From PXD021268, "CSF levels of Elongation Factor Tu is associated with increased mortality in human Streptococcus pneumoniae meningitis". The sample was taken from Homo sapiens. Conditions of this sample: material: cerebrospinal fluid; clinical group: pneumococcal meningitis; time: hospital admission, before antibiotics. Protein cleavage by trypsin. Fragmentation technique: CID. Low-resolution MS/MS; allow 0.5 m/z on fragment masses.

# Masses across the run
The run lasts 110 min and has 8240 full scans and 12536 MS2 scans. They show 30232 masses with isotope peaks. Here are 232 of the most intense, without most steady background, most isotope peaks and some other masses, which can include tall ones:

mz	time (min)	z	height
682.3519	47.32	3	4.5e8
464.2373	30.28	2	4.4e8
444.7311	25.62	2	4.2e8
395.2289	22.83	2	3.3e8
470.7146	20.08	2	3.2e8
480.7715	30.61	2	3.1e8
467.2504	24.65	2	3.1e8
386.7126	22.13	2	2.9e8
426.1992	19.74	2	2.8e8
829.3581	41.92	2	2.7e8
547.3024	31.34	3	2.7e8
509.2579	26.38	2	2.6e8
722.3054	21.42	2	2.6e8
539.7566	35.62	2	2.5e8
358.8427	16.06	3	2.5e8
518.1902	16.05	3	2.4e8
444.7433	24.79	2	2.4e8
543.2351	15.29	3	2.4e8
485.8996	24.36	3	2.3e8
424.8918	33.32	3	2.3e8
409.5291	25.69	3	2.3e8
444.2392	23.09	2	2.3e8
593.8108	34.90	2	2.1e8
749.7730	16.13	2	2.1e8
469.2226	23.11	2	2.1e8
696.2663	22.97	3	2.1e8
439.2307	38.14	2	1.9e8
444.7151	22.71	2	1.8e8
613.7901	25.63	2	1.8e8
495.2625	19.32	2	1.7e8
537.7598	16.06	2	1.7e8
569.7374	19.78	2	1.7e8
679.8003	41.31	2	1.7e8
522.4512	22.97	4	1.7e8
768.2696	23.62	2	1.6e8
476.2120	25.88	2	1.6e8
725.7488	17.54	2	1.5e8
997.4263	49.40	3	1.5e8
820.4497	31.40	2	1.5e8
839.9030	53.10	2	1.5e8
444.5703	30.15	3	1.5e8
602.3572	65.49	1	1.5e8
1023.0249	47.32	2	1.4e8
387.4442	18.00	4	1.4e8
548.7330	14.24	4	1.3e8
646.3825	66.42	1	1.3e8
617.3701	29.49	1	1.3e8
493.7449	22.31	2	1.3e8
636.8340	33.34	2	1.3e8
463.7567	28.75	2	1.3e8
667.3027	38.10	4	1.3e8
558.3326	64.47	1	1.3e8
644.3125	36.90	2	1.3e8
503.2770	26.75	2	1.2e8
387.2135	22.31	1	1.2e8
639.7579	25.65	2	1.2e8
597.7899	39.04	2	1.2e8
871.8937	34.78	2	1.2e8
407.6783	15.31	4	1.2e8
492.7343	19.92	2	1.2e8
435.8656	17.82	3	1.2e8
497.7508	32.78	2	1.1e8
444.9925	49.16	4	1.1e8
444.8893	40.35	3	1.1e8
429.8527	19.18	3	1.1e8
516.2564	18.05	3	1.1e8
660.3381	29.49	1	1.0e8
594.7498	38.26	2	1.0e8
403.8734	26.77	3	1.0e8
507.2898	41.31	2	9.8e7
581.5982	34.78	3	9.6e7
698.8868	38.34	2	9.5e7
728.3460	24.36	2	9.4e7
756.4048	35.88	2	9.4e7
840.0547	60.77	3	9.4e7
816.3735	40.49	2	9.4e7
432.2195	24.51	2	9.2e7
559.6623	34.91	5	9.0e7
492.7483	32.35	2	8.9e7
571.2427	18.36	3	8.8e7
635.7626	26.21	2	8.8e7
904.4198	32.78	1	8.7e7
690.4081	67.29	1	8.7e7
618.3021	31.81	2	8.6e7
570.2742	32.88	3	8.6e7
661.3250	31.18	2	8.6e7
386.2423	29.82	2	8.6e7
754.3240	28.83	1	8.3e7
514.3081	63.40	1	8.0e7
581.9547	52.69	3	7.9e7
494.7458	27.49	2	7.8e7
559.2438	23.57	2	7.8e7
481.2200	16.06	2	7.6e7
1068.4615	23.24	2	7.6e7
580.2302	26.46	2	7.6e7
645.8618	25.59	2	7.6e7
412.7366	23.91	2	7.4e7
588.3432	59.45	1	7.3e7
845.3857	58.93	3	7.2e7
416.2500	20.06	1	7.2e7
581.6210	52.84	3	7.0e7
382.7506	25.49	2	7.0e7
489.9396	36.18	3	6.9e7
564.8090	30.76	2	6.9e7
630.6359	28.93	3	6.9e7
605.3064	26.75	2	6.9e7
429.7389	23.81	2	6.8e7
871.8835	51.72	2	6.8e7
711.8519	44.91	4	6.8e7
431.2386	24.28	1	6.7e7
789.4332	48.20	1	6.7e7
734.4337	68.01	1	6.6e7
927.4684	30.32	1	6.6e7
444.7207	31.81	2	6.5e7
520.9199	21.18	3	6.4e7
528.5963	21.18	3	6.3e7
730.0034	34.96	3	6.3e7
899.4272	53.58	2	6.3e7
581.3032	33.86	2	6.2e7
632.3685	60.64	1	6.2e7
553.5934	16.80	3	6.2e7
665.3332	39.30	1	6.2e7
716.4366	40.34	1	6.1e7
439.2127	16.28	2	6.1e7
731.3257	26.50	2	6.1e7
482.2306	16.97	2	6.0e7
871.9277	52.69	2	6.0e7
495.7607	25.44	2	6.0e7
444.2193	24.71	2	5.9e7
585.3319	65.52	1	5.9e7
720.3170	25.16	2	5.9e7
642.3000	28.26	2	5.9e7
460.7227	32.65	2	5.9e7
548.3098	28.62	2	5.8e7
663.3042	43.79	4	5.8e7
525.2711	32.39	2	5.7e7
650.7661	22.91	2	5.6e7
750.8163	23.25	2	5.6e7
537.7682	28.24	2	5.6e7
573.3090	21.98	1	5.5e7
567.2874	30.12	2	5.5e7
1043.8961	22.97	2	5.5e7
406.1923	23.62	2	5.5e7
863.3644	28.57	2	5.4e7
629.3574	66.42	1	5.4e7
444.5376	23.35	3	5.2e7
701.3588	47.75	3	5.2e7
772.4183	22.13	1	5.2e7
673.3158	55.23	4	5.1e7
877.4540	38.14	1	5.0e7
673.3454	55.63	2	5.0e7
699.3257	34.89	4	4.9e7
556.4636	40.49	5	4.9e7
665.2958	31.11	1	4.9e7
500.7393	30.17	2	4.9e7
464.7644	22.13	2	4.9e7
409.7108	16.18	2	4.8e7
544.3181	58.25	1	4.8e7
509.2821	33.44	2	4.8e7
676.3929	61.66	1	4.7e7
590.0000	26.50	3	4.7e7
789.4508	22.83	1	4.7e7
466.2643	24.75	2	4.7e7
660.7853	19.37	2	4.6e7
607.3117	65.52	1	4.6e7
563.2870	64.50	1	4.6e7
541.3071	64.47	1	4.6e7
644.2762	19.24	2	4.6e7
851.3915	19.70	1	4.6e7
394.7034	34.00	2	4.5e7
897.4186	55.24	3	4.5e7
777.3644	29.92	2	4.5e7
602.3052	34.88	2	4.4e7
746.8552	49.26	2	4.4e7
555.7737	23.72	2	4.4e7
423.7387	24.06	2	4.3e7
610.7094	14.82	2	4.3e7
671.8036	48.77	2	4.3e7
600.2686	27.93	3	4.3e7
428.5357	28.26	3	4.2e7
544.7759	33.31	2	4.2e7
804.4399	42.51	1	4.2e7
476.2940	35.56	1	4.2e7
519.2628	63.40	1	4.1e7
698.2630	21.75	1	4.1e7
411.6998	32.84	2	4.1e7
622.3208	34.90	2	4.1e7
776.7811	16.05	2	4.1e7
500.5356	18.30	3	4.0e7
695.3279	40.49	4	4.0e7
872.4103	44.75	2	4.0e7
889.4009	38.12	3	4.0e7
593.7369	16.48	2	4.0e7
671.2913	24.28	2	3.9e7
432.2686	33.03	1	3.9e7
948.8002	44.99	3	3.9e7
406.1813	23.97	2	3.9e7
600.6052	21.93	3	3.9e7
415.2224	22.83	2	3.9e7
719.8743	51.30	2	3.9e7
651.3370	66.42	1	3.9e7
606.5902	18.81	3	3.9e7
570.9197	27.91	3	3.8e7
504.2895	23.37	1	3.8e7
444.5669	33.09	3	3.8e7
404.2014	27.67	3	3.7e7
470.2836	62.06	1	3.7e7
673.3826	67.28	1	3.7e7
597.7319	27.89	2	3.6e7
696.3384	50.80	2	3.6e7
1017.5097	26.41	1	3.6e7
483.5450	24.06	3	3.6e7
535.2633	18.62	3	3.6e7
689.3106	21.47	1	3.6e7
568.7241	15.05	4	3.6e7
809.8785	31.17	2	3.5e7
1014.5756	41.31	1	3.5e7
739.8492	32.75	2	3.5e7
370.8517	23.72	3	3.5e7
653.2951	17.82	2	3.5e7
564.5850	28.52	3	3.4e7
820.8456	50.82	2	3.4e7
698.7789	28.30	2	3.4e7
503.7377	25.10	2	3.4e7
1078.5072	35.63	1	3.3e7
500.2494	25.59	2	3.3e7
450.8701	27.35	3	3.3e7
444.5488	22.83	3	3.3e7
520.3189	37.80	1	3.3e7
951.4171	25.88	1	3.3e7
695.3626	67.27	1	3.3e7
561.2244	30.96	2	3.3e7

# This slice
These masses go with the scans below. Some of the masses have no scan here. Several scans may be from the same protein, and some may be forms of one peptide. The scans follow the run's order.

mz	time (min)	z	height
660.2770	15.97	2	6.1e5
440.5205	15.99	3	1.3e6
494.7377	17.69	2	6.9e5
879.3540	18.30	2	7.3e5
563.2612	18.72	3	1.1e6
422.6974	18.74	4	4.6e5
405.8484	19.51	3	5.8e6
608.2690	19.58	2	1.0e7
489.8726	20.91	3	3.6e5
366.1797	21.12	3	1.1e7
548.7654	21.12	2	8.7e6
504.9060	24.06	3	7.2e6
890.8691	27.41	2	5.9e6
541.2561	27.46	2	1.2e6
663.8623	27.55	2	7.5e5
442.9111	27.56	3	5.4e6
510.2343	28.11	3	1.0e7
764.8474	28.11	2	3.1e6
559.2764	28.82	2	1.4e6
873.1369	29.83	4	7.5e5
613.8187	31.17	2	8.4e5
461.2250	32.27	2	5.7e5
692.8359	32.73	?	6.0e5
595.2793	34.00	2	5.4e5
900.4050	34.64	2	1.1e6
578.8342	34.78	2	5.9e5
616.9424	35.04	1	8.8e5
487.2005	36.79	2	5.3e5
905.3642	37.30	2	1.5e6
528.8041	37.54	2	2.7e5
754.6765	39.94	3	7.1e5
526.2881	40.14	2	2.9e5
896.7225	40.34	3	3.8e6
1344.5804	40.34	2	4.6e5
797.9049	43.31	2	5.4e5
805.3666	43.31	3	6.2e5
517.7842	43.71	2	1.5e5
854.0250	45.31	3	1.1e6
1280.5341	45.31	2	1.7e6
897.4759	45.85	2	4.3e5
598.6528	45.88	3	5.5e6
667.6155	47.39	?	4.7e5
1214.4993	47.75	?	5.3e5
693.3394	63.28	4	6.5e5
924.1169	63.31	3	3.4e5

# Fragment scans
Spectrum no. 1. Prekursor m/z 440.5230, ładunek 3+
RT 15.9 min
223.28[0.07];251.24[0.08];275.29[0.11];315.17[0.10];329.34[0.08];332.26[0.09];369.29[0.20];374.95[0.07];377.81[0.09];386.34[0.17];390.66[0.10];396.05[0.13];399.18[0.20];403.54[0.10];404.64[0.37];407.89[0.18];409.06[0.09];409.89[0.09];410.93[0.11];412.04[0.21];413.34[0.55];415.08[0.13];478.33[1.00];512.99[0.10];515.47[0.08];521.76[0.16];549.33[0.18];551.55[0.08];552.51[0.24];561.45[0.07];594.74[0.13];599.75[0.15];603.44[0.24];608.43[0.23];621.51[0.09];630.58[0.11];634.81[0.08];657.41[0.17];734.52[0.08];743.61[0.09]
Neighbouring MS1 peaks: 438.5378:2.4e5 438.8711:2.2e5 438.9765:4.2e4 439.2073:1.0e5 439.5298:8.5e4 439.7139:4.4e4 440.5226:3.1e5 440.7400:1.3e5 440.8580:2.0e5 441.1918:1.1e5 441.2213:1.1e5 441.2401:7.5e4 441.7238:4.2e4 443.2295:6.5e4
Likeliest peptide: NYHLENAGC(cam)NK
Reliability: high
Protein: Plastin-2 (LCP1, P13796)
Peaks accounted for:
275.29 → y5++
329.34 → b5++
332.26 → y6++
386.34 → b6++
415.08 → b3
478.33 → y4
549.33 → y5
603.44 → y10++
657.41 → b5

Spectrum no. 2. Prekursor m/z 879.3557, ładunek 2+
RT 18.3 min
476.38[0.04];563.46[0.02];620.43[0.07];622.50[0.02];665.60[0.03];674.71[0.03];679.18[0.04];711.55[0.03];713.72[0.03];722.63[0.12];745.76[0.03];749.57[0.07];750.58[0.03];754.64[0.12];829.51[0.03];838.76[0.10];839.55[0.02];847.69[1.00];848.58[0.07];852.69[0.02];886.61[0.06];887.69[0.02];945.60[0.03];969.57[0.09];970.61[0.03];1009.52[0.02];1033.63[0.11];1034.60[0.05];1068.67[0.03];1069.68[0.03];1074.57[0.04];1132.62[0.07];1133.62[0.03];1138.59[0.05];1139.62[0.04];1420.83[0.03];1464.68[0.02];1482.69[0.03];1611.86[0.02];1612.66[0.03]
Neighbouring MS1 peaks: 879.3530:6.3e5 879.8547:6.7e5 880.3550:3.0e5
Likeliest peptide: SYSC(cam)QVM(ox)HEGSTVEK
Reliability: very high
Protein: Immunoglobulin lambda-like polypeptide 1 (IGLL1, P15814)
Peaks accounted for:
476.38 → y4
563.46 → y5
620.43 → y6
749.57 → y7
750.58 → y7 isotope
754.64 → y13++
886.61 → y8
887.69 → y8 isotope
1009.52 → b8
1033.63 → y9
1034.60 → y9 isotope
1132.62 → y10
1133.62 → y10 isotope
1138.59 → b9
1139.62 → b9 isotope
1420.83 → y12
1464.68 → b13-H2O
1482.69 → b13
1611.86 → b14

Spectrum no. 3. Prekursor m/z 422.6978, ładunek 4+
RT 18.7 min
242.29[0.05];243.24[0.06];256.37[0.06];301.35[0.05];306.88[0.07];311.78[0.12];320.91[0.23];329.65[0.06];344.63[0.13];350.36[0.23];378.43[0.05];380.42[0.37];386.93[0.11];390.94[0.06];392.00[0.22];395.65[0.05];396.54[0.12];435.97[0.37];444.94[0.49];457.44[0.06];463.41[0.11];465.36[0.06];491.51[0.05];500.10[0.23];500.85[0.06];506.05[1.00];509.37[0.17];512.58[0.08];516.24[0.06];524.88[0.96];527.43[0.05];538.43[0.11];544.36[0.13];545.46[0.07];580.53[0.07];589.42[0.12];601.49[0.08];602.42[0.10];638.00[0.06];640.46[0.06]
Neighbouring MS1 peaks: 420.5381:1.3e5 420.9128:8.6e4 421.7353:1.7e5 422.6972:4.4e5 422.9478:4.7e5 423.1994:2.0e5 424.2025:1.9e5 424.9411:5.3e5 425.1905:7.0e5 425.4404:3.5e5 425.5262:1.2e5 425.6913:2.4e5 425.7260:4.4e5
Likeliest peptide: GDKLPEC(cam)EAVC(cam)GKPK
Reliability: very high
Protein: Haptoglobin (HP, P00738) (or a close relative)
Peaks accounted for:
301.35 → b3
320.91 → b6++
350.36 → y9+++
380.42 → y7++
444.94 → y8++
463.41 → y12+++
465.36 → b8++
500.85 → b9++
506.05 → y13+++
524.88 → y9++
544.36 → y14+++
589.42 → y5 or y10++
638.00 → y11++
640.46 → b6

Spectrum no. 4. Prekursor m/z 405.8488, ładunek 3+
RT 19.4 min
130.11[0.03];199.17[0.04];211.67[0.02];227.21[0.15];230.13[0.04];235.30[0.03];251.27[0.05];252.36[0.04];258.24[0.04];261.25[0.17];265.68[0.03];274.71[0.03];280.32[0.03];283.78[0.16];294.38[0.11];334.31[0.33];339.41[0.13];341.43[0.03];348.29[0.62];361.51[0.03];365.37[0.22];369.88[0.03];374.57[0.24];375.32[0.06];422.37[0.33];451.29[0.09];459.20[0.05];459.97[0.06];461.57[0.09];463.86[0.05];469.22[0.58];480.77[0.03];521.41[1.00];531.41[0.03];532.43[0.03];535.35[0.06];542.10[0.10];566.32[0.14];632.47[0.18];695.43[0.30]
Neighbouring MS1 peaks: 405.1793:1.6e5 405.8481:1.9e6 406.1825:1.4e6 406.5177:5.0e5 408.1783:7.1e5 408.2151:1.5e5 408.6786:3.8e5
Likeliest peptide: SHEDPEVQFK
Reliability: very high
Protein: Immunoglobulin heavy constant gamma 3 (IGHG3, P01860)
Peaks accounted for:
235.30 → b4++
261.25 → y4++
274.71 → b5-H2O++
283.78 → b5++
294.38 → y2
339.41 → b6-H2O++
348.29 → b6++
365.37 → y6-H2O++
374.57 → y6++
422.37 → y3
451.29 → b4-H2O
461.57 → b8++
469.22 → b4
521.41 → y4
535.35 → b9++
566.32 → b5
632.47 → y5-H2O
695.43 → b6

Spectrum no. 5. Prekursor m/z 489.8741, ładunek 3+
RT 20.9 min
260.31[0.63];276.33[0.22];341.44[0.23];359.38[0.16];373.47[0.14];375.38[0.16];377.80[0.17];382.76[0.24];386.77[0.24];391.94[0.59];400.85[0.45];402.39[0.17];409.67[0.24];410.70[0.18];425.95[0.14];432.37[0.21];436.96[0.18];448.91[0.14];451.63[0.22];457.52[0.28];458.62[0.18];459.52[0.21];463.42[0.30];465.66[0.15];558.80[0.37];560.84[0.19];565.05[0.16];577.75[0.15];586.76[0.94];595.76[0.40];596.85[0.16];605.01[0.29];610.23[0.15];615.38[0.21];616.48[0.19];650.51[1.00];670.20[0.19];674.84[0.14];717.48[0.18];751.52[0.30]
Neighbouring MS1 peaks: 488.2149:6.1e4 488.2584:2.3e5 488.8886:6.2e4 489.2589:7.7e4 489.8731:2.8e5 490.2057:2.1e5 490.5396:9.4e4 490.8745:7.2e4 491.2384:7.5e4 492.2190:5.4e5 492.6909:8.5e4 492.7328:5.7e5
Likeliest peptide: TTHFETTC(cam)DDIK
Reliability: high
Protein: Rab GDP dissociation inhibitor beta (GDI2, P50395)
Peaks accounted for:
260.31 → y2
359.38 → b6++
375.38 → y3
400.85 → b7-H2O++
565.05 → y9++
605.01 → b10++
650.51 → y5
717.48 → b6
751.52 → y6

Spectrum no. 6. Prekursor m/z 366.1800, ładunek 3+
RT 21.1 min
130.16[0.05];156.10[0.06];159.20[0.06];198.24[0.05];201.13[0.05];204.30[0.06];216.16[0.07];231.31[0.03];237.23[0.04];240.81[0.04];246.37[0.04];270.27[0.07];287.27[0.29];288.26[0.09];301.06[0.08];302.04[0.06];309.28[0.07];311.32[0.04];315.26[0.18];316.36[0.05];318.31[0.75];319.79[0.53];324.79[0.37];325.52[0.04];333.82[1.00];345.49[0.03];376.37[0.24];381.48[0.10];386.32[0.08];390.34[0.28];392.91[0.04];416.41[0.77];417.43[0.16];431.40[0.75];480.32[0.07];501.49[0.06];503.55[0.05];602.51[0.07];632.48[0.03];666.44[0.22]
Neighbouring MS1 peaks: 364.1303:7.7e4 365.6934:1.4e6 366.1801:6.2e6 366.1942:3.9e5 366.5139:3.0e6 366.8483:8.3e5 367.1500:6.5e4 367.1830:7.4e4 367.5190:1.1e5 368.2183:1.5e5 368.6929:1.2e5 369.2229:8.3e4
Likeliest peptide: VHQDWLNGK
Reliability: very high
Protein: Immunoglobulin heavy constant gamma 2 (IGHG2, P01859)
Peaks accounted for:
130.16 → y1-NH3
159.20 → imm(W)
204.30 → y2
216.16 → y4++
237.23 → b2
240.81 → b4++
309.28 → y5++
318.31 → y3
324.79 → b5-H2O++
333.82 → b5++
381.48 → b6-H2O++
390.34 → b6++
431.40 → y4
480.32 → b4
666.44 → b5

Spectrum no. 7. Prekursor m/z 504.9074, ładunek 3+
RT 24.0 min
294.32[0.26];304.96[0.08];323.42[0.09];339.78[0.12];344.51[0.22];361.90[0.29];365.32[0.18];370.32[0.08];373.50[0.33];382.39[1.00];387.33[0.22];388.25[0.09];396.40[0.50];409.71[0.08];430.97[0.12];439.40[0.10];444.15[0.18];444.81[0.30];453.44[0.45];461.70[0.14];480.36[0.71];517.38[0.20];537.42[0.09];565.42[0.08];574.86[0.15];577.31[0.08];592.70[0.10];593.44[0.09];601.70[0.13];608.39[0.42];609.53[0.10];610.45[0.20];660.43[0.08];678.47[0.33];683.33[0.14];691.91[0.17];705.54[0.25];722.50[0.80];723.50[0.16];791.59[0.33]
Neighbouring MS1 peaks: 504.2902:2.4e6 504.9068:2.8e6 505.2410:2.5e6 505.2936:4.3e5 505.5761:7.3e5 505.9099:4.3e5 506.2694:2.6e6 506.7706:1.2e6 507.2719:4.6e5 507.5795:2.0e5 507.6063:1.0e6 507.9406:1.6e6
Likeliest peptide: (cam)-LGHPDTLNQGEFK
Reliability: very low
Other candidates: LGH(cam)PDTLNQGEFK, very low
The site of the modification is ambiguous.
Protein: Protein S100-A9 (S100A9, P06702), if the peptide is right
Peaks accounted for (top candidate):
294.32 → y2
304.96 → y5++
339.78 → b6++
361.90 → y6++
365.32 → b3
387.33 → b7-H2O++
396.40 → b7++
453.44 → b8++
480.36 → y4
517.38 → b9++ or y9-H2O++
574.86 → y10++
577.31 → b5
608.39 → y5
609.53 → y5 isotope
610.45 → b11++
660.43 → b6-H2O
678.47 → b6
722.50 → y6
723.50 → y6 isotope
791.59 → b7

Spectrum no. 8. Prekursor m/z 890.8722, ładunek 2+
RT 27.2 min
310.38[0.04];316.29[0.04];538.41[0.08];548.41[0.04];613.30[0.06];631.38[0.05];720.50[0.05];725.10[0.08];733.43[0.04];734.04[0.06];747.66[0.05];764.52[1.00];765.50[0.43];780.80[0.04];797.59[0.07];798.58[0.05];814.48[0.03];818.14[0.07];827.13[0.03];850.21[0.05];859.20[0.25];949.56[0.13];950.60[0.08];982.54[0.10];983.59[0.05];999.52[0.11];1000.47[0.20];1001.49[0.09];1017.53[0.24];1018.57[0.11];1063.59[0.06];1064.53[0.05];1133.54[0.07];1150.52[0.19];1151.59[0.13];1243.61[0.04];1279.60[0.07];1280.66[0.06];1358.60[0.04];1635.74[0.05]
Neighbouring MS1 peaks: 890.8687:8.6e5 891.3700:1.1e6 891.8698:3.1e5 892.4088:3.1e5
Likeliest peptide: SVEWESNGQPENNYK
Reliability: very high
Protein: Immunoglobulin heavy constant gamma 2 (IGHG2, P01859)
Peaks accounted for:
310.38 → y2
316.29 → b3
538.41 → y4
613.30 → b5-H2O
631.38 → b5
733.43 → y12++
764.52 → y6
765.50 → y6 isotope
814.48 → b7-H2O
949.56 → y8
950.60 → y8 isotope
999.52 → b9-H2O
1000.47 → b9-NH3
1001.49 → b9-NH3 isotope
1017.53 → b9
1018.57 → b9 isotope
1063.59 → y9
1064.53 → y9 isotope
1133.54 → y10-NH3
1150.52 → y10
1151.59 → y10 isotope
1243.61 → b11
1279.60 → y11
1280.66 → y11 isotope

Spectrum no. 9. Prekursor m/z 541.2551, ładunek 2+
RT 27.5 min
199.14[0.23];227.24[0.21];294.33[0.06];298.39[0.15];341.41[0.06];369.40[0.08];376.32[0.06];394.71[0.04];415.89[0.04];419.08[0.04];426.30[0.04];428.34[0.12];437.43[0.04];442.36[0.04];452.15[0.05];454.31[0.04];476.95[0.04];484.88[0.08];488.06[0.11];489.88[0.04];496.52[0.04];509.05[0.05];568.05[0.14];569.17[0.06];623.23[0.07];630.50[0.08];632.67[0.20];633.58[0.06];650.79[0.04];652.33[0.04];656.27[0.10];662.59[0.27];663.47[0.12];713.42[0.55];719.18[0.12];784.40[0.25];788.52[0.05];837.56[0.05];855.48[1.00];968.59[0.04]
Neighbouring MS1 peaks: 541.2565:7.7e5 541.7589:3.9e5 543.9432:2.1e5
Likeliest peptide: LLAAGSC(cam)DFK
Reliability: very high
Protein: Actin-related protein 2/3 complex subunit 1B (ARPC1B, O15143) (or a close relative)
Peaks accounted for:
199.14 → a2
227.24 → b2
294.33 → y2
298.39 → b3
341.41 → a4
369.40 → b4
426.30 → b5
428.34 → y8++
484.88 → y9++
656.27 → y5
713.42 → y6
784.40 → y7
788.52 → b8
837.56 → y8-H2O
855.48 → y8
968.59 → y9

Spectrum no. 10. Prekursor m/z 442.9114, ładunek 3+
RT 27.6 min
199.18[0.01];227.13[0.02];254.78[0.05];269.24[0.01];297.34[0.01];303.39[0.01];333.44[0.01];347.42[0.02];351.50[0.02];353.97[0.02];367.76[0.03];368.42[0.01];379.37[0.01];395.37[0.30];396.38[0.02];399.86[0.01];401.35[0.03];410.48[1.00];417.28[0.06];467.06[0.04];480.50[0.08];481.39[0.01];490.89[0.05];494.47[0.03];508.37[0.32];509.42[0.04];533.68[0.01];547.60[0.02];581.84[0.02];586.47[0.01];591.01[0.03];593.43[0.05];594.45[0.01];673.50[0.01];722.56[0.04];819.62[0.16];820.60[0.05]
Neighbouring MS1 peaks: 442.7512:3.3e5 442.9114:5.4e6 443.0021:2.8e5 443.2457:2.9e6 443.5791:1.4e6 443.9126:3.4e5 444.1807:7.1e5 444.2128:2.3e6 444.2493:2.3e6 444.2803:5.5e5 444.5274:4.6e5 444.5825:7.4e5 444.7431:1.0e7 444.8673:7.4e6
Likeliest peptide: RTHLPEVFLSK
Reliability: very high
Protein: Vitamin D-binding protein (GC, P02774)
Peaks accounted for:
254.78 → b4++
347.42 → y3
367.76 → b6++
395.37 → b3
396.38 → b3 isotope
401.35 → y7-H2O++
410.48 → y7++
417.28 → b7++
467.06 → y8++
480.50 → a4
490.89 → b8++
494.47 → y4
508.37 → b4
509.42 → b4 isotope
591.01 → b10++
593.43 → y5
594.45 → y5 isotope
722.56 → y6
819.62 → y7
820.60 → y7 isotope

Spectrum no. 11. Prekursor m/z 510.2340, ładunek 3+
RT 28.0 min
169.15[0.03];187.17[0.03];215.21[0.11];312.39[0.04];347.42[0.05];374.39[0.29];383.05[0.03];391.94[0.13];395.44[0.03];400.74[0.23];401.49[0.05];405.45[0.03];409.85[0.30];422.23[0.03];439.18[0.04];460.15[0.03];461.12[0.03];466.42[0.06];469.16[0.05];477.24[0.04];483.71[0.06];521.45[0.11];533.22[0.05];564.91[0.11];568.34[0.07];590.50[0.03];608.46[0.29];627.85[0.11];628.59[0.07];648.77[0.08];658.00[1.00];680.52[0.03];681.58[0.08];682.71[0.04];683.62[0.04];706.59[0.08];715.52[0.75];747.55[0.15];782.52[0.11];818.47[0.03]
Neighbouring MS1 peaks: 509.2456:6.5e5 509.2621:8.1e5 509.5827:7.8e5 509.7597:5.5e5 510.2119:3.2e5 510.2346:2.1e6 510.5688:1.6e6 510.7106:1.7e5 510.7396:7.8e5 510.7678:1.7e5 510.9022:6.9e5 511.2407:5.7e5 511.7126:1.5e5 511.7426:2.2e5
Compared with scan 4, this peptide measures about 313.16 Da heavier. Shared peaks include scan 4's y4 and y6++. Moved by the same mass, divided by the ion's charge: scan 4's b4 to 782.52 (b7 here), b4++ to 391.94 (b7++ here).
Likeliest peptide: VDVSHEDPEVQFK
Reliability: very high
Protein: Immunoglobulin heavy constant gamma 3 (IGHG3, P01860)
Peaks accounted for:
187.17 → a2
215.21 → b2
374.39 → y6++
391.94 → b7++
521.45 → y4
564.91 → y9++
608.46 → y10++
658.00 → y11++
706.59 → y12-H2O++
715.52 → y12++
747.55 → y6
782.52 → b7

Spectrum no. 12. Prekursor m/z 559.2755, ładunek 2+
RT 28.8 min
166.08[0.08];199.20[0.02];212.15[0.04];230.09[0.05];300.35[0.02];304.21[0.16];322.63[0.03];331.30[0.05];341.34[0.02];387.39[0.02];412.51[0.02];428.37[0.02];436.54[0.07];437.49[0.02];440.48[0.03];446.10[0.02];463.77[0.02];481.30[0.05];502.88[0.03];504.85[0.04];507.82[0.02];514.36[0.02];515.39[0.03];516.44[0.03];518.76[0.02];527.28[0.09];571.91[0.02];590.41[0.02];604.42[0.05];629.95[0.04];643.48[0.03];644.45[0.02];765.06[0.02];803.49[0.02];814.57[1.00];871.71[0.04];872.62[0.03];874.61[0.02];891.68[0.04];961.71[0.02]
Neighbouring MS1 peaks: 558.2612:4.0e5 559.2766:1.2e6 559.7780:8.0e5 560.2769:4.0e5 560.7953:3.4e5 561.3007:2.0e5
Likeliest peptide: (cam)-VM(ox)PIC(cam)LPSK
Reliability: high
Protein: Haptoglobin (HP, P00738) (or a close relative)
Peaks accounted for:
304.21 → b2
331.30 → y3
481.30 → y8++
514.36 → b4
604.42 → y5
814.57 → y7

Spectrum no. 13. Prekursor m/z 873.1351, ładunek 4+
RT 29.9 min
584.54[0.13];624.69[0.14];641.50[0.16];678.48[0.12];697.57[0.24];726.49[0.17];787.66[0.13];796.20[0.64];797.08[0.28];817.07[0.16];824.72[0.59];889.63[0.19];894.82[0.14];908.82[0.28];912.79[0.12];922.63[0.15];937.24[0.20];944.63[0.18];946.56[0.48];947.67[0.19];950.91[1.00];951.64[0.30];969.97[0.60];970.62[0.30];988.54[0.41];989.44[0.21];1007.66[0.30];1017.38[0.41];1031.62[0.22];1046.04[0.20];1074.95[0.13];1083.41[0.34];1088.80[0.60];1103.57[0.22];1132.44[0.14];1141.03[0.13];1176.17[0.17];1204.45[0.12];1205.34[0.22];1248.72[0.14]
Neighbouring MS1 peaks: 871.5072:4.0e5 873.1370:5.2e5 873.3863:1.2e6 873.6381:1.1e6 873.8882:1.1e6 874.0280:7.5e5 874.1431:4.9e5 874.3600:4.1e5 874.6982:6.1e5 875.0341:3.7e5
Likeliest peptide: unassigned

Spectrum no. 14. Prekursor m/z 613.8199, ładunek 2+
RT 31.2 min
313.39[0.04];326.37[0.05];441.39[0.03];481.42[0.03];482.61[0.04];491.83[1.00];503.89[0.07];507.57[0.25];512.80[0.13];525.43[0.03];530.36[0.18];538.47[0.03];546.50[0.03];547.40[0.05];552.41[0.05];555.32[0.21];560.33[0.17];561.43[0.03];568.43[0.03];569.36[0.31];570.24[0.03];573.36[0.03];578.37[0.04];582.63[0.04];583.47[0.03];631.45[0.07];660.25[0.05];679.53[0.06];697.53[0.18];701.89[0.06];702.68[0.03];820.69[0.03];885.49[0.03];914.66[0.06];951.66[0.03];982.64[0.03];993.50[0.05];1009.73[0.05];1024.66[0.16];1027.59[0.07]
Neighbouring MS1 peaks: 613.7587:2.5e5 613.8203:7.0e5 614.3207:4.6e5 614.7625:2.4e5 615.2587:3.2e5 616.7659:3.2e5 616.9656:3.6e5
Likeliest peptide: AKLPDATPTELA
Reliability: very high
Protein: Vitamin D-binding protein (GC, P02774)
Peaks accounted for:
313.39 → b3
507.57 → b5-H2O
512.80 → b10++
525.43 → b5
530.36 → y5
568.43 → a6
569.36 → b11++ or y11-H2O++
631.45 → y6
679.53 → b7-H2O
697.53 → b7
914.66 → y9
1009.73 → y10-H2O
1024.66 → b10
1027.59 → y10

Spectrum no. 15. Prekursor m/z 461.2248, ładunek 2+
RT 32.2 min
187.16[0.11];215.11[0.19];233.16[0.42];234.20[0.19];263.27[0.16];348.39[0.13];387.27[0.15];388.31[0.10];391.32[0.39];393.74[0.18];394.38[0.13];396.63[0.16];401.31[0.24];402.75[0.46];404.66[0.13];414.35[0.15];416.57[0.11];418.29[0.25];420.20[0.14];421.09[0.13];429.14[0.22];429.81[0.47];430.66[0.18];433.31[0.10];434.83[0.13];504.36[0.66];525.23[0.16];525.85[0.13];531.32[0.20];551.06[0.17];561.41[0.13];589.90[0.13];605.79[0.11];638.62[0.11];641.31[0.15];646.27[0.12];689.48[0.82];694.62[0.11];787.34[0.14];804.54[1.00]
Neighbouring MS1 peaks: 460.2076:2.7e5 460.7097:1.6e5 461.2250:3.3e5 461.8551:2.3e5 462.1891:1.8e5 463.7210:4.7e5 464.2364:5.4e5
Likeliest peptide: KFDLGQDV
Reliability: very high
Protein: Rab GDP dissociation inhibitor beta (GDI2, P50395) (or a close relative)
Peaks accounted for:
233.16 → y2
391.32 → b3
402.75 → b7++
418.29 → y4
504.36 → b4
531.32 → y5
561.41 → b5
646.27 → y6
689.48 → b6
804.54 → b7

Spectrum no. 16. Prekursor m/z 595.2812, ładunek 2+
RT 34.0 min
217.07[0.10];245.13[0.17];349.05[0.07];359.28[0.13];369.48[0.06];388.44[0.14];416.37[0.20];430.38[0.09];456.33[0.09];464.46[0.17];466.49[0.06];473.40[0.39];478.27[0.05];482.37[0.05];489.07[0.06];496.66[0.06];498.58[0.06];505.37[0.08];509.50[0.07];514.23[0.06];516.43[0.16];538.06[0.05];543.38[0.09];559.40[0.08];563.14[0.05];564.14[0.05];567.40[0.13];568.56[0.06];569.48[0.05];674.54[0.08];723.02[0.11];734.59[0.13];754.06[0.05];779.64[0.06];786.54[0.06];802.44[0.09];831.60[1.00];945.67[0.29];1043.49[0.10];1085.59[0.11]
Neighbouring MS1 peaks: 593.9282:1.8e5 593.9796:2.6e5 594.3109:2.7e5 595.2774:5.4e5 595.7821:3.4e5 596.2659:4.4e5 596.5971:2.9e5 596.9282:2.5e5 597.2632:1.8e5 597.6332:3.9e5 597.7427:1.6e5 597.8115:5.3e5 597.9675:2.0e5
Likeliest peptide: DENPFAQGALK
Reliability: very high
Protein: Gelsolin (GSN, P06396)
Peaks accounted for:
245.13 → b2
359.28 → b3
388.44 → y4
416.37 → y8++
456.33 → b4
473.40 → y9++
516.43 → y5
538.06 → y10++
674.54 → b6
734.59 → y7
802.44 → b7
831.60 → y8
945.67 → y9
1043.49 → b10

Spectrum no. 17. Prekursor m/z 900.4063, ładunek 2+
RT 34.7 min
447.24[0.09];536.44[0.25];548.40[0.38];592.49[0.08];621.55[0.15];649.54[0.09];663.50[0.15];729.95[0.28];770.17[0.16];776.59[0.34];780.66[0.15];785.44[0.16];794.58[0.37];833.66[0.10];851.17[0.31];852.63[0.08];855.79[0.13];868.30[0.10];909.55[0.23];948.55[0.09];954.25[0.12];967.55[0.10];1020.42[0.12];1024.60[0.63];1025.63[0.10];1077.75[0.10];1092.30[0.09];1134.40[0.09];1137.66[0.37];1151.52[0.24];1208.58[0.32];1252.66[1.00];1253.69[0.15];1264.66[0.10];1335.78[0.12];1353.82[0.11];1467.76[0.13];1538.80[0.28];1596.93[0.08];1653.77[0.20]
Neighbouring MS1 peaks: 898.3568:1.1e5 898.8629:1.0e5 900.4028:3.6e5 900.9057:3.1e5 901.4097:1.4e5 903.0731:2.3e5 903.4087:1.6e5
Likeliest peptide: unidentified

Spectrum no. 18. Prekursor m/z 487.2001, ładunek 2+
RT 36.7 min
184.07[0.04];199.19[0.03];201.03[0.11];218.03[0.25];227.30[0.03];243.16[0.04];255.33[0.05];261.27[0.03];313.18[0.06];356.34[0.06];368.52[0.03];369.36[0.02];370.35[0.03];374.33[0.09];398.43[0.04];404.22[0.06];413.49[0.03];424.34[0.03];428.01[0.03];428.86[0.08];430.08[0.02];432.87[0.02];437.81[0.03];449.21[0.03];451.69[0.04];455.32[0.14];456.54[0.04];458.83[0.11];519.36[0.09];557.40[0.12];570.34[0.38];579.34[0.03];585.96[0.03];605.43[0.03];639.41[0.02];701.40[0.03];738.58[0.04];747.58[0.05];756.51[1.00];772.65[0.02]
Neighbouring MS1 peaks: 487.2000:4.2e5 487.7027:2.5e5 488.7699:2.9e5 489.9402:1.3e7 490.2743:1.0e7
Likeliest peptide: GC(cam)WDSIHV
Reliability: very high
Protein: F-actin-capping protein subunit beta (CAPZB, P47756)
Peaks accounted for:
201.03 → b2-NH3
218.03 → b2
255.33 → y2
404.22 → b3
455.32 → y4
458.83 → y7++
519.36 → b4
570.34 → y5
701.40 → b6-H2O
738.58 → y6-H2O
756.51 → y6

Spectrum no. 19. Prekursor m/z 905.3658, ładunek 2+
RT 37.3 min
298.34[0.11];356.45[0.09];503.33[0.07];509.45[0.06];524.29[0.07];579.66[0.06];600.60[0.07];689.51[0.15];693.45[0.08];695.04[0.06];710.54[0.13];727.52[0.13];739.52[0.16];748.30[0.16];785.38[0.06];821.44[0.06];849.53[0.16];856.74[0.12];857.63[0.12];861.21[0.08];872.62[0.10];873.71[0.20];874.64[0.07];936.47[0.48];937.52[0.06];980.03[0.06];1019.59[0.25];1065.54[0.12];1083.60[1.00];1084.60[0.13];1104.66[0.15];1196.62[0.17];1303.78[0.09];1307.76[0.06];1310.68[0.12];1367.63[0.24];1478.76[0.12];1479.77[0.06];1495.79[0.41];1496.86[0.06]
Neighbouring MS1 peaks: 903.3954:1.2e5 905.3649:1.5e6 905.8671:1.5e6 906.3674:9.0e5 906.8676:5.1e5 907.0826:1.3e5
Likeliest peptide: WQQGNIFSC(cam)SVM(ox)HEA
Reliability: very high
Protein: Immunoglobulin heavy constant gamma 3 (IGHG3, P01860)
Peaks accounted for:
298.34 → b2-NH3
356.45 → y3
503.33 → y4
689.51 → y6
710.54 → b6-NH3
727.52 → b6
739.52 → y13-H2O++
849.53 → y7
857.63 → b7-NH3
861.21 → b14++
936.47 → y8
937.52 → y8 isotope
1065.54 → y9-H2O
1083.60 → y9
1084.60 → y9 isotope
1104.66 → b9-NH3
1196.62 → y10
1307.76 → b11
1310.68 → y11
1367.63 → y12
1478.76 → y13-NH3
1479.77 → y13-NH3 isotope
1495.79 → y13
1496.86 → y13 isotope

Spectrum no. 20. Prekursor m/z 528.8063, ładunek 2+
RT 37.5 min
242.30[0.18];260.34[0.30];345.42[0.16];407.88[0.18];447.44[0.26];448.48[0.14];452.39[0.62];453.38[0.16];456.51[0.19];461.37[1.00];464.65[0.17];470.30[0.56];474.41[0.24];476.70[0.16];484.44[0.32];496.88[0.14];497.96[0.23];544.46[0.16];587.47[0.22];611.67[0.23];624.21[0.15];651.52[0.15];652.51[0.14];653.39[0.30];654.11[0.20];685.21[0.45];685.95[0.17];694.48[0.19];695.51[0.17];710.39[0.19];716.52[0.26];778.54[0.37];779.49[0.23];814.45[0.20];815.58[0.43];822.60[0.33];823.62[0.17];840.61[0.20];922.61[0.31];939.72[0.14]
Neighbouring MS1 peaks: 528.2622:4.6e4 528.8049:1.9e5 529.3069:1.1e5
Likeliest peptide: QLVEIEKVV
Reliability: very high
Protein: Haptoglobin (HP, P00738) (or a close relative)
Peaks accounted for:
242.30 → b2
345.42 → y3
452.39 → b4-H2O
453.38 → b4-H2O isotope
470.30 → b4
474.41 → y4
587.47 → y5
694.48 → b6-H2O
716.52 → y6
815.58 → y7
822.60 → b7-H2O
823.62 → b7-H2O isotope
840.61 → b7
922.61 → b8-NH3
939.72 → b8

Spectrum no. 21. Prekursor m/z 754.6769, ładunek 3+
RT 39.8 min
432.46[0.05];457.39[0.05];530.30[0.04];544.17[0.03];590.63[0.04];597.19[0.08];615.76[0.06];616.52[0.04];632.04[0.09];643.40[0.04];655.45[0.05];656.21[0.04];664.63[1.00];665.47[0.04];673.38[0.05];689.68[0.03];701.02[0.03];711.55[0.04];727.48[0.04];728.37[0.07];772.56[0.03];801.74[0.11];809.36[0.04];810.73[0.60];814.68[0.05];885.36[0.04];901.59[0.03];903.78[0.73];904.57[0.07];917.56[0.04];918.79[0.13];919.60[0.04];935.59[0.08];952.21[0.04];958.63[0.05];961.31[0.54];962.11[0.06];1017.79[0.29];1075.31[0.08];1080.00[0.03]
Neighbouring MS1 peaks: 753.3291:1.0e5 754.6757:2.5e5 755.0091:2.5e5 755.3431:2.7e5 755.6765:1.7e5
Likeliest peptide: LDLDWEYPGSQGSPAVDKER
Reliability: very high
Protein: Chitotriosidase-1 (CHIT1, Q13231)
Peaks accounted for:
432.46 → y3
457.39 → b4
544.17 → y10++
643.40 → b5
664.63 → y13++
772.56 → b6
801.74 → y15-H2O++
810.73 → y15++
814.68 → y7
901.59 → y8
903.78 → y16++
917.56 → b7-H2O
935.59 → b7
958.63 → y9
961.31 → y17++
1017.79 → y18++
1075.31 → y19++

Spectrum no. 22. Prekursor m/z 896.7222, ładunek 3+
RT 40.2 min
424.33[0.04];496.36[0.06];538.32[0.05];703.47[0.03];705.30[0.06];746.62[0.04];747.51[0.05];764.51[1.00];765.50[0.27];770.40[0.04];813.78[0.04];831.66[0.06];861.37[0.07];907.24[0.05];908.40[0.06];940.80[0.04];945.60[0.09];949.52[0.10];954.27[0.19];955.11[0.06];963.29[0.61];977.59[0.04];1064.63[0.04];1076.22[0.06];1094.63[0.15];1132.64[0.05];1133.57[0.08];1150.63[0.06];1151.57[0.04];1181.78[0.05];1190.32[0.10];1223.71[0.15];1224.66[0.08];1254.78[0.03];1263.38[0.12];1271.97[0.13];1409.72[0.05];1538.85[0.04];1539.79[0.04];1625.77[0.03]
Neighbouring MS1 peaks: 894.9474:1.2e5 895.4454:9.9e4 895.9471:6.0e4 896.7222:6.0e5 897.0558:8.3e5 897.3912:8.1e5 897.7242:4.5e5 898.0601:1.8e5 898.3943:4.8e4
Relative to scan 8, the neutral mass is about 907.41 Da heavier. Shared peaks include scan 8's y4, y6, y8 and y10. Moved by the same mass: scan 8's b3 to 1223.71 (b11 here), b5 to 1538.85 (b13 here).
Likeliest peptide: KGFYPSDISVEWESNGQPENNYK
Reliability: very high
Protein: Immunoglobulin heavy constant gamma 2 (IGHG2, P01859)
Peaks accounted for:
424.33 → y3
496.36 → b4
538.32 → y4
705.30 → b12++
764.51 → y6
765.50 → y6 isotope
908.40 → b8
949.52 → y8
954.27 → b17-H2O++
963.29 → b17++
977.59 → b9-H2O
1076.22 → b19++
1094.63 → b10
1132.64 → y10-H2O
1150.63 → y10
1151.57 → y10 isotope
1190.32 → b21++
1223.71 → b11
1224.66 → b11 isotope
1263.38 → b22-NH3++
1271.97 → b22++ or y22-H2O++
1409.72 → b12
1538.85 → b13
1539.79 → b13 isotope
1625.77 → b14

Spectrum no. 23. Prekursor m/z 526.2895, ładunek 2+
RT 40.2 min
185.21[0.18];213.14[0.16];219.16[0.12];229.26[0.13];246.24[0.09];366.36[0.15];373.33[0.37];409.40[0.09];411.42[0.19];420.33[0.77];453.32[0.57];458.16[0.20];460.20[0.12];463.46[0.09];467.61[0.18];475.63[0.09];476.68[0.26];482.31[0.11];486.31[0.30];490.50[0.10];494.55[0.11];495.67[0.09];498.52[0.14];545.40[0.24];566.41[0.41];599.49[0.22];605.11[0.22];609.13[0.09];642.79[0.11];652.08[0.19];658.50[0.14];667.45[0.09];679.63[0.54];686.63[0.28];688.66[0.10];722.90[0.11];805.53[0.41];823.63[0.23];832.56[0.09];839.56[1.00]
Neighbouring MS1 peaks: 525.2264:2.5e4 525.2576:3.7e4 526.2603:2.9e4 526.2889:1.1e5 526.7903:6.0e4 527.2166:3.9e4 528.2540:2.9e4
Likeliest peptide: VIC(cam)ILSHPI
Reliability: very high
Protein: Rab GDP dissociation inhibitor beta (GDI2, P50395)
Peaks accounted for:
185.21 → a2
213.14 → b2
229.26 → y2
366.36 → y3
373.33 → b3
420.33 → y7++
453.32 → y4
486.31 → b4
566.41 → y5
599.49 → b5
658.50 → a6
679.63 → y6
686.63 → b6
805.53 → b7-H2O
823.63 → b7
839.56 → y7

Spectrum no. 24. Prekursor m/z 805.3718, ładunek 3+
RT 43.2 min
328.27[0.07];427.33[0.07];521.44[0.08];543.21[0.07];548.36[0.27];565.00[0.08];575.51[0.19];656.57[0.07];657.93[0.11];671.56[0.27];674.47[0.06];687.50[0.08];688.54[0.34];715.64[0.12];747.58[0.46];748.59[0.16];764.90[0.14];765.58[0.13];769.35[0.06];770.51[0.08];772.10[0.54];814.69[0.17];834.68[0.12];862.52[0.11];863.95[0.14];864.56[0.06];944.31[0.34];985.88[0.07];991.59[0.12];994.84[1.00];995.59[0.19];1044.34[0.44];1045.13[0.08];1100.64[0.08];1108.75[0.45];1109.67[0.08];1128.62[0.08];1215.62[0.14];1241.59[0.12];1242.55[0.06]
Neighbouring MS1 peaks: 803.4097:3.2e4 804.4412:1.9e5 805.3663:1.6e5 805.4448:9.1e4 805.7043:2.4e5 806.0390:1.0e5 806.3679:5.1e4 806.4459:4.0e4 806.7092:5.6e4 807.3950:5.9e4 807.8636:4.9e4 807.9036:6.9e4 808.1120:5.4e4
Relative to scan 11, this peptide measures about 885.41 Da heavier. The peaks in common include that scan's y4, y6, y9++, y11++ and y12++. Shifted by that mass, divided by the ion's charge: that scan's b2 to 1100.64 (b10 here), b7++ to 834.68 (b15++ here).
Likeliest peptide: TPEVTC(cam)VVVDVSHEDPEVQFK
Reliability: very high
Protein: Immunoglobulin heavy constant gamma 3 (IGHG3, P01860)
Peaks accounted for:
328.27 → b3
427.33 → b4
521.44 → y4
565.00 → y9++
657.93 → y11++
688.54 → b6
715.64 → y12++
747.58 → y6
748.59 → y6 isotope
764.90 → y13++
769.35 → b7-H2O
772.10 → y20+++
814.69 → y14++
834.68 → b15++
862.52 → y7
863.95 → y15++
944.31 → y16++
991.59 → y8
994.84 → y17++
1044.34 → y18++
1100.64 → b10
1108.75 → y19++
1128.62 → y9
1215.62 → y10

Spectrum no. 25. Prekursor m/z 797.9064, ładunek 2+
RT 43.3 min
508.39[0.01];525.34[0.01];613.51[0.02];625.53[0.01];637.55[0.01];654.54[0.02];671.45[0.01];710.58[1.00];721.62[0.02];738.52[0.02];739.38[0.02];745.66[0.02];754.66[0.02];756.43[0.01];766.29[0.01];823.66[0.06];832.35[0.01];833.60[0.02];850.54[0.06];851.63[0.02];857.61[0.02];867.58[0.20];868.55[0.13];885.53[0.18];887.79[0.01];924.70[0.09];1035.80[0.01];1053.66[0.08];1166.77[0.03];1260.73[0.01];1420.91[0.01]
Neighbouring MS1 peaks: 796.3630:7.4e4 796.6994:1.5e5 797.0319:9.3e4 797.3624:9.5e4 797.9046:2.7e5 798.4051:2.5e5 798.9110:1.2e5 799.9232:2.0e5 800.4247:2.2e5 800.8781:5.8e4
Likeliest peptide: GENQLETLPPDLLR
Reliability: very high
Protein: Leucine-rich alpha-2-glycoprotein (LRG1, P02750)
Peaks accounted for:
613.51 → y5
710.58 → y6
823.66 → y7
867.58 → b8-H2O
885.53 → b8
924.70 → y8
1053.66 → y9
1166.77 → y10

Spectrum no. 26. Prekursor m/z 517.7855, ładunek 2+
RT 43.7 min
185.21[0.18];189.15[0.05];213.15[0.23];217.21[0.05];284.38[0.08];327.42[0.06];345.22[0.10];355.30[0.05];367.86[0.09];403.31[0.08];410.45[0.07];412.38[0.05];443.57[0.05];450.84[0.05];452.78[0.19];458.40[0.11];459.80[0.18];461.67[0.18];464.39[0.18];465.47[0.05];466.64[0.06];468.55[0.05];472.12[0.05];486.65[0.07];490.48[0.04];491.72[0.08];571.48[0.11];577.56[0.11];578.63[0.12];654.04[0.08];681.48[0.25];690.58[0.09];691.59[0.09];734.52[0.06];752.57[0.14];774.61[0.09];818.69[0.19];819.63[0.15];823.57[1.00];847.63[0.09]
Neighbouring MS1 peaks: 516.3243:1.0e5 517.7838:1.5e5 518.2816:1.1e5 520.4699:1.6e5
Likeliest peptide: DTGALLFIGK
Reliability: very high
Protein: Pigment epithelium-derived factor (SERPINF1, P36955)
Peaks accounted for:
189.15 → a2
217.21 → b2
327.42 → b4-H2O
345.22 → b4
458.40 → b5
464.39 → y4
465.47 → y4 isotope
571.48 → b6
577.56 → y5
690.58 → y6
818.69 → y8

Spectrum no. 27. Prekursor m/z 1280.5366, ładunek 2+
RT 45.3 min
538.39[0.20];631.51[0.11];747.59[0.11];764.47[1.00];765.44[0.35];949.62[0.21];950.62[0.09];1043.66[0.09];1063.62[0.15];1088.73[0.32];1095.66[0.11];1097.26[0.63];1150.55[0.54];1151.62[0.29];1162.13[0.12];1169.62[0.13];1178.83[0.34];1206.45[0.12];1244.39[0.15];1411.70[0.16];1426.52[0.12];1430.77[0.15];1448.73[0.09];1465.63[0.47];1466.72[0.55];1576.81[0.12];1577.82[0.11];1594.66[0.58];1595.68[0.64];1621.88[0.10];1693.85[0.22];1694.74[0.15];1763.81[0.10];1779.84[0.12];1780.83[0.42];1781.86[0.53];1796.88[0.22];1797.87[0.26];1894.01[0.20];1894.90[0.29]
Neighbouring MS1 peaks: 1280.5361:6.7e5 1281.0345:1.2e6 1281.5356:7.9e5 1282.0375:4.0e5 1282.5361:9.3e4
Compared with scan 22, this peptide measures about 128.09 Da lighter. Recurring here: scan 22's y4, y6, y8 and y10. Moved by the same mass: that scan's b11 to 1095.66 (b10 here).
Likeliest peptide: GFYPSDISVEWESNGQPENNYK
Reliability: very high
Protein: Immunoglobulin heavy constant gamma 2 (IGHG2, P01859)
Peaks accounted for:
538.39 → y4
631.51 → y11-H2O++
764.47 → y6
765.44 → y6 isotope
949.62 → y8
950.62 → y8 isotope
1063.62 → y9
1095.66 → b10
1097.26 → y19++
1150.55 → y10
1151.62 → y10 isotope
1169.62 → y20-H2O++
1178.83 → y20++
1448.73 → y12-NH3
1465.63 → y12
1576.81 → y13-H2O
1577.82 → y13-H2O isotope
1594.66 → y13
1595.68 → y13 isotope
1693.85 → y14
1694.74 → y14 isotope
1763.81 → y15-NH3
1779.84 → b16-NH3
1780.83 → y15
1781.86 → y15 isotope
1796.88 → b16
1797.87 → b16 isotope
1894.01 → y16
1894.90 → y16 isotope

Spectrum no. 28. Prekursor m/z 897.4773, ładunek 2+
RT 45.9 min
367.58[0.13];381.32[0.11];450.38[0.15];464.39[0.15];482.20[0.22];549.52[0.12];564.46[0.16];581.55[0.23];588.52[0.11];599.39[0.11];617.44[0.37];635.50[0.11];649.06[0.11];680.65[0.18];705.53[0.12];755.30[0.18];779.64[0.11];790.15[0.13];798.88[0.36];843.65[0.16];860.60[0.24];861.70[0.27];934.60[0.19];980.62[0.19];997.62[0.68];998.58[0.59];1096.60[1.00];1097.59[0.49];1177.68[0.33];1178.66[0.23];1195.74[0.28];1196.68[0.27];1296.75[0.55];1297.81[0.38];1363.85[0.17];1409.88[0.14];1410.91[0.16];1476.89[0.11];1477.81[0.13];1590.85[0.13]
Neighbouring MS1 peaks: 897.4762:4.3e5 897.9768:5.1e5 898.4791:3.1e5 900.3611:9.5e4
Against scan 6, this peptide measures about 697.42 Da heavier. Moved by the same mass: scan 6's b2 to 934.60 (b9 here), b4 to 1177.68 (b11 here), b5 to 1363.85 (b12 here).
Likeliest peptide: VVSVLTVVHQDWLNGK
Reliability: very high
Protein: Immunoglobulin heavy constant gamma 2 (IGHG2, P01859)
Peaks accounted for:
581.55 → b6-H2O
599.39 → b6 or y5-H2O
617.44 → y5
649.06 → y11++
680.65 → b7-H2O
705.53 → y12++
755.30 → y13++
779.64 → b8-H2O
798.88 → y14++
860.60 → y7
934.60 → b9
980.62 → y8-NH3
997.62 → y8
1096.60 → y9
1097.59 → y9 isotope
1177.68 → b11
1195.74 → y10
1296.75 → y11
1297.81 → y11 isotope
1363.85 → b12
1409.88 → y12
1410.91 → y12 isotope
1476.89 → b13
1590.85 → b14

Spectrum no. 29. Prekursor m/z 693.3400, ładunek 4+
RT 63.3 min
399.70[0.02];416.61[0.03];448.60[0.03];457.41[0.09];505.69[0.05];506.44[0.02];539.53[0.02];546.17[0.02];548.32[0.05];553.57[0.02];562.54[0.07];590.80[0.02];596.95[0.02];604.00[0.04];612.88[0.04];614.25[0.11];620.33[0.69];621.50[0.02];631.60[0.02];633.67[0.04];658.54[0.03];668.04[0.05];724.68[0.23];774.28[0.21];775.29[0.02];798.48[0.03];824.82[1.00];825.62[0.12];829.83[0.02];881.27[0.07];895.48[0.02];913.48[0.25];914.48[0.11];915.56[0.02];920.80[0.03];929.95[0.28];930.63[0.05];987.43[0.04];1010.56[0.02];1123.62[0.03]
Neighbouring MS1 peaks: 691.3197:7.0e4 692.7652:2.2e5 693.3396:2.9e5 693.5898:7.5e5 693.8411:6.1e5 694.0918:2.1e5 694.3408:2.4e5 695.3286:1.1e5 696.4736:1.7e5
Likeliest peptide: DGLHNM(ox)GGDPITVIDEIRDLLYIGK
Reliability: high
Protein: Complement factor B (CFB, P00751)
Peaks accounted for:
399.70 → b8++
457.41 → b9++
505.69 → b10++
612.88 → b12++
614.25 → y16-H2O+++
620.33 → y16+++
668.04 → y11++
724.68 → y12++
774.28 → y13++
798.48 → b8
824.82 → y14++
881.27 → y15++
913.48 → b9
914.48 → b9 isotope
929.95 → y16++
1010.56 → b10
1123.62 → b11

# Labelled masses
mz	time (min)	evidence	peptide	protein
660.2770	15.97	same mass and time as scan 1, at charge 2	NYHLENAGC(cam)NK	LCP1
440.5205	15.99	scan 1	NYHLENAGC(cam)NK	LCP1
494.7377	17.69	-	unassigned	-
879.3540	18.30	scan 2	SYSC(cam)QVM(ox)HEGSTVEK	IGLL1
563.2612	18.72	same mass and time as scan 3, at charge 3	GDKLPEC(cam)EAVC(cam)GKPK	HP (or a close relative)
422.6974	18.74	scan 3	GDKLPEC(cam)EAVC(cam)GKPK	HP (or a close relative)
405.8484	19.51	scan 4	SHEDPEVQFK	IGHG3
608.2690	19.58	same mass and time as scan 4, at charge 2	SHEDPEVQFK	IGHG3
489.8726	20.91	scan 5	TTHFETTC(cam)DDIK	GDI2
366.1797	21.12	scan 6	VHQDWLNGK	IGHG2
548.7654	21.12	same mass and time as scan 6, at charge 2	VHQDWLNGK	IGHG2
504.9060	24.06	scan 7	(cam)-LGHPDTLNQGEFK (only a guess)	S100A9, if the peptide is right
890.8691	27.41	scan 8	SVEWESNGQPENNYK	IGHG2
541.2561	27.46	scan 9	LLAAGSC(cam)DFK	ARPC1B (or a close relative)
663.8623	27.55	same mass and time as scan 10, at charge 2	RTHLPEVFLSK	GC
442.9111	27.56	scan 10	RTHLPEVFLSK	GC
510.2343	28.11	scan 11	VDVSHEDPEVQFK	IGHG3
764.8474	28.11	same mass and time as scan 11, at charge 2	VDVSHEDPEVQFK	IGHG3
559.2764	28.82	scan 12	(cam)-VM(ox)PIC(cam)LPSK	HP (or a close relative)
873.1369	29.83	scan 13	unassigned	-
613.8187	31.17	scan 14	AKLPDATPTELA	GC
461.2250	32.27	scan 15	KFDLGQDV	GDI2 (or a close relative)
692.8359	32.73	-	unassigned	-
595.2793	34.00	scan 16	DENPFAQGALK	GSN
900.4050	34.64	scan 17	unassigned	-
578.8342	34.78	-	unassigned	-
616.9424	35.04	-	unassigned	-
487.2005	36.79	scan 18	GC(cam)WDSIHV	CAPZB
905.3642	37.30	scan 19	WQQGNIFSC(cam)SVM(ox)HEA	IGHG3
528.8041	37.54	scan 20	QLVEIEKVV	HP (or a close relative)
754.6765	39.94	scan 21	LDLDWEYPGSQGSPAVDKER	CHIT1
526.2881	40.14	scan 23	VIC(cam)ILSHPI	GDI2
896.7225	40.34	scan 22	KGFYPSDISVEWESNGQPENNYK	IGHG2
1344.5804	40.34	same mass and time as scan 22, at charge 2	KGFYPSDISVEWESNGQPENNYK	IGHG2
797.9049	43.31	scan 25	GENQLETLPPDLLR	LRG1
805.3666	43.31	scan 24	TPEVTC(cam)VVVDVSHEDPEVQFK	IGHG3
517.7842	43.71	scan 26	DTGALLFIGK	SERPINF1
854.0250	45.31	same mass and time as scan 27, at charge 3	GFYPSDISVEWESNGQPENNYK	IGHG2
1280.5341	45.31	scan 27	GFYPSDISVEWESNGQPENNYK	IGHG2
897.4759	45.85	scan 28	VVSVLTVVHQDWLNGK	IGHG2
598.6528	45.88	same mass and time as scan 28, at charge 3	VVSVLTVVHQDWLNGK	IGHG2
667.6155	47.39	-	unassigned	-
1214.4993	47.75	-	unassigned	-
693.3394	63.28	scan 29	DGLHNM(ox)GGDPITVIDEIRDLLYIGK	CFB
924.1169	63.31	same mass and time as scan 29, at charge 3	DGLHNM(ox)GGDPITVIDEIRDLLYIGK	CFB

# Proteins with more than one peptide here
- Scans 3, 12 and 20: 3 peptides of Haptoglobin (HP, P00738). These scans cover residues 139-153, 229-237 and 262-270 of its 406 residues. Each could also come from a close relative.
- Scans 4, 11, 19 and 24: 4 peptides of Immunoglobulin heavy constant gamma 3 (IGHG3, P01860). These scans cover residues 186-206 and 347-361 of its 446 residues.
- Scans 5, 15 and 23: 3 peptides of Rab GDP dissociation inhibitor beta (GDI2, P50395). These scans cover residues 174-181, 300-308 and 407-418 of its 445 residues. 1 of the peptides could also come from a close relative.
- Scans 6, 8, 22, 27 and 28: 5 peptides of Immunoglobulin heavy constant gamma 2 (IGHG2, P01859). These scans cover residues 181-196 and 249-271 of its 395 residues.
- Scans 10 and 14: 2 peptides of Vitamin D-binding protein (GC, P02774). These scans cover residues 353-363 and 428-439 of its 474 residues.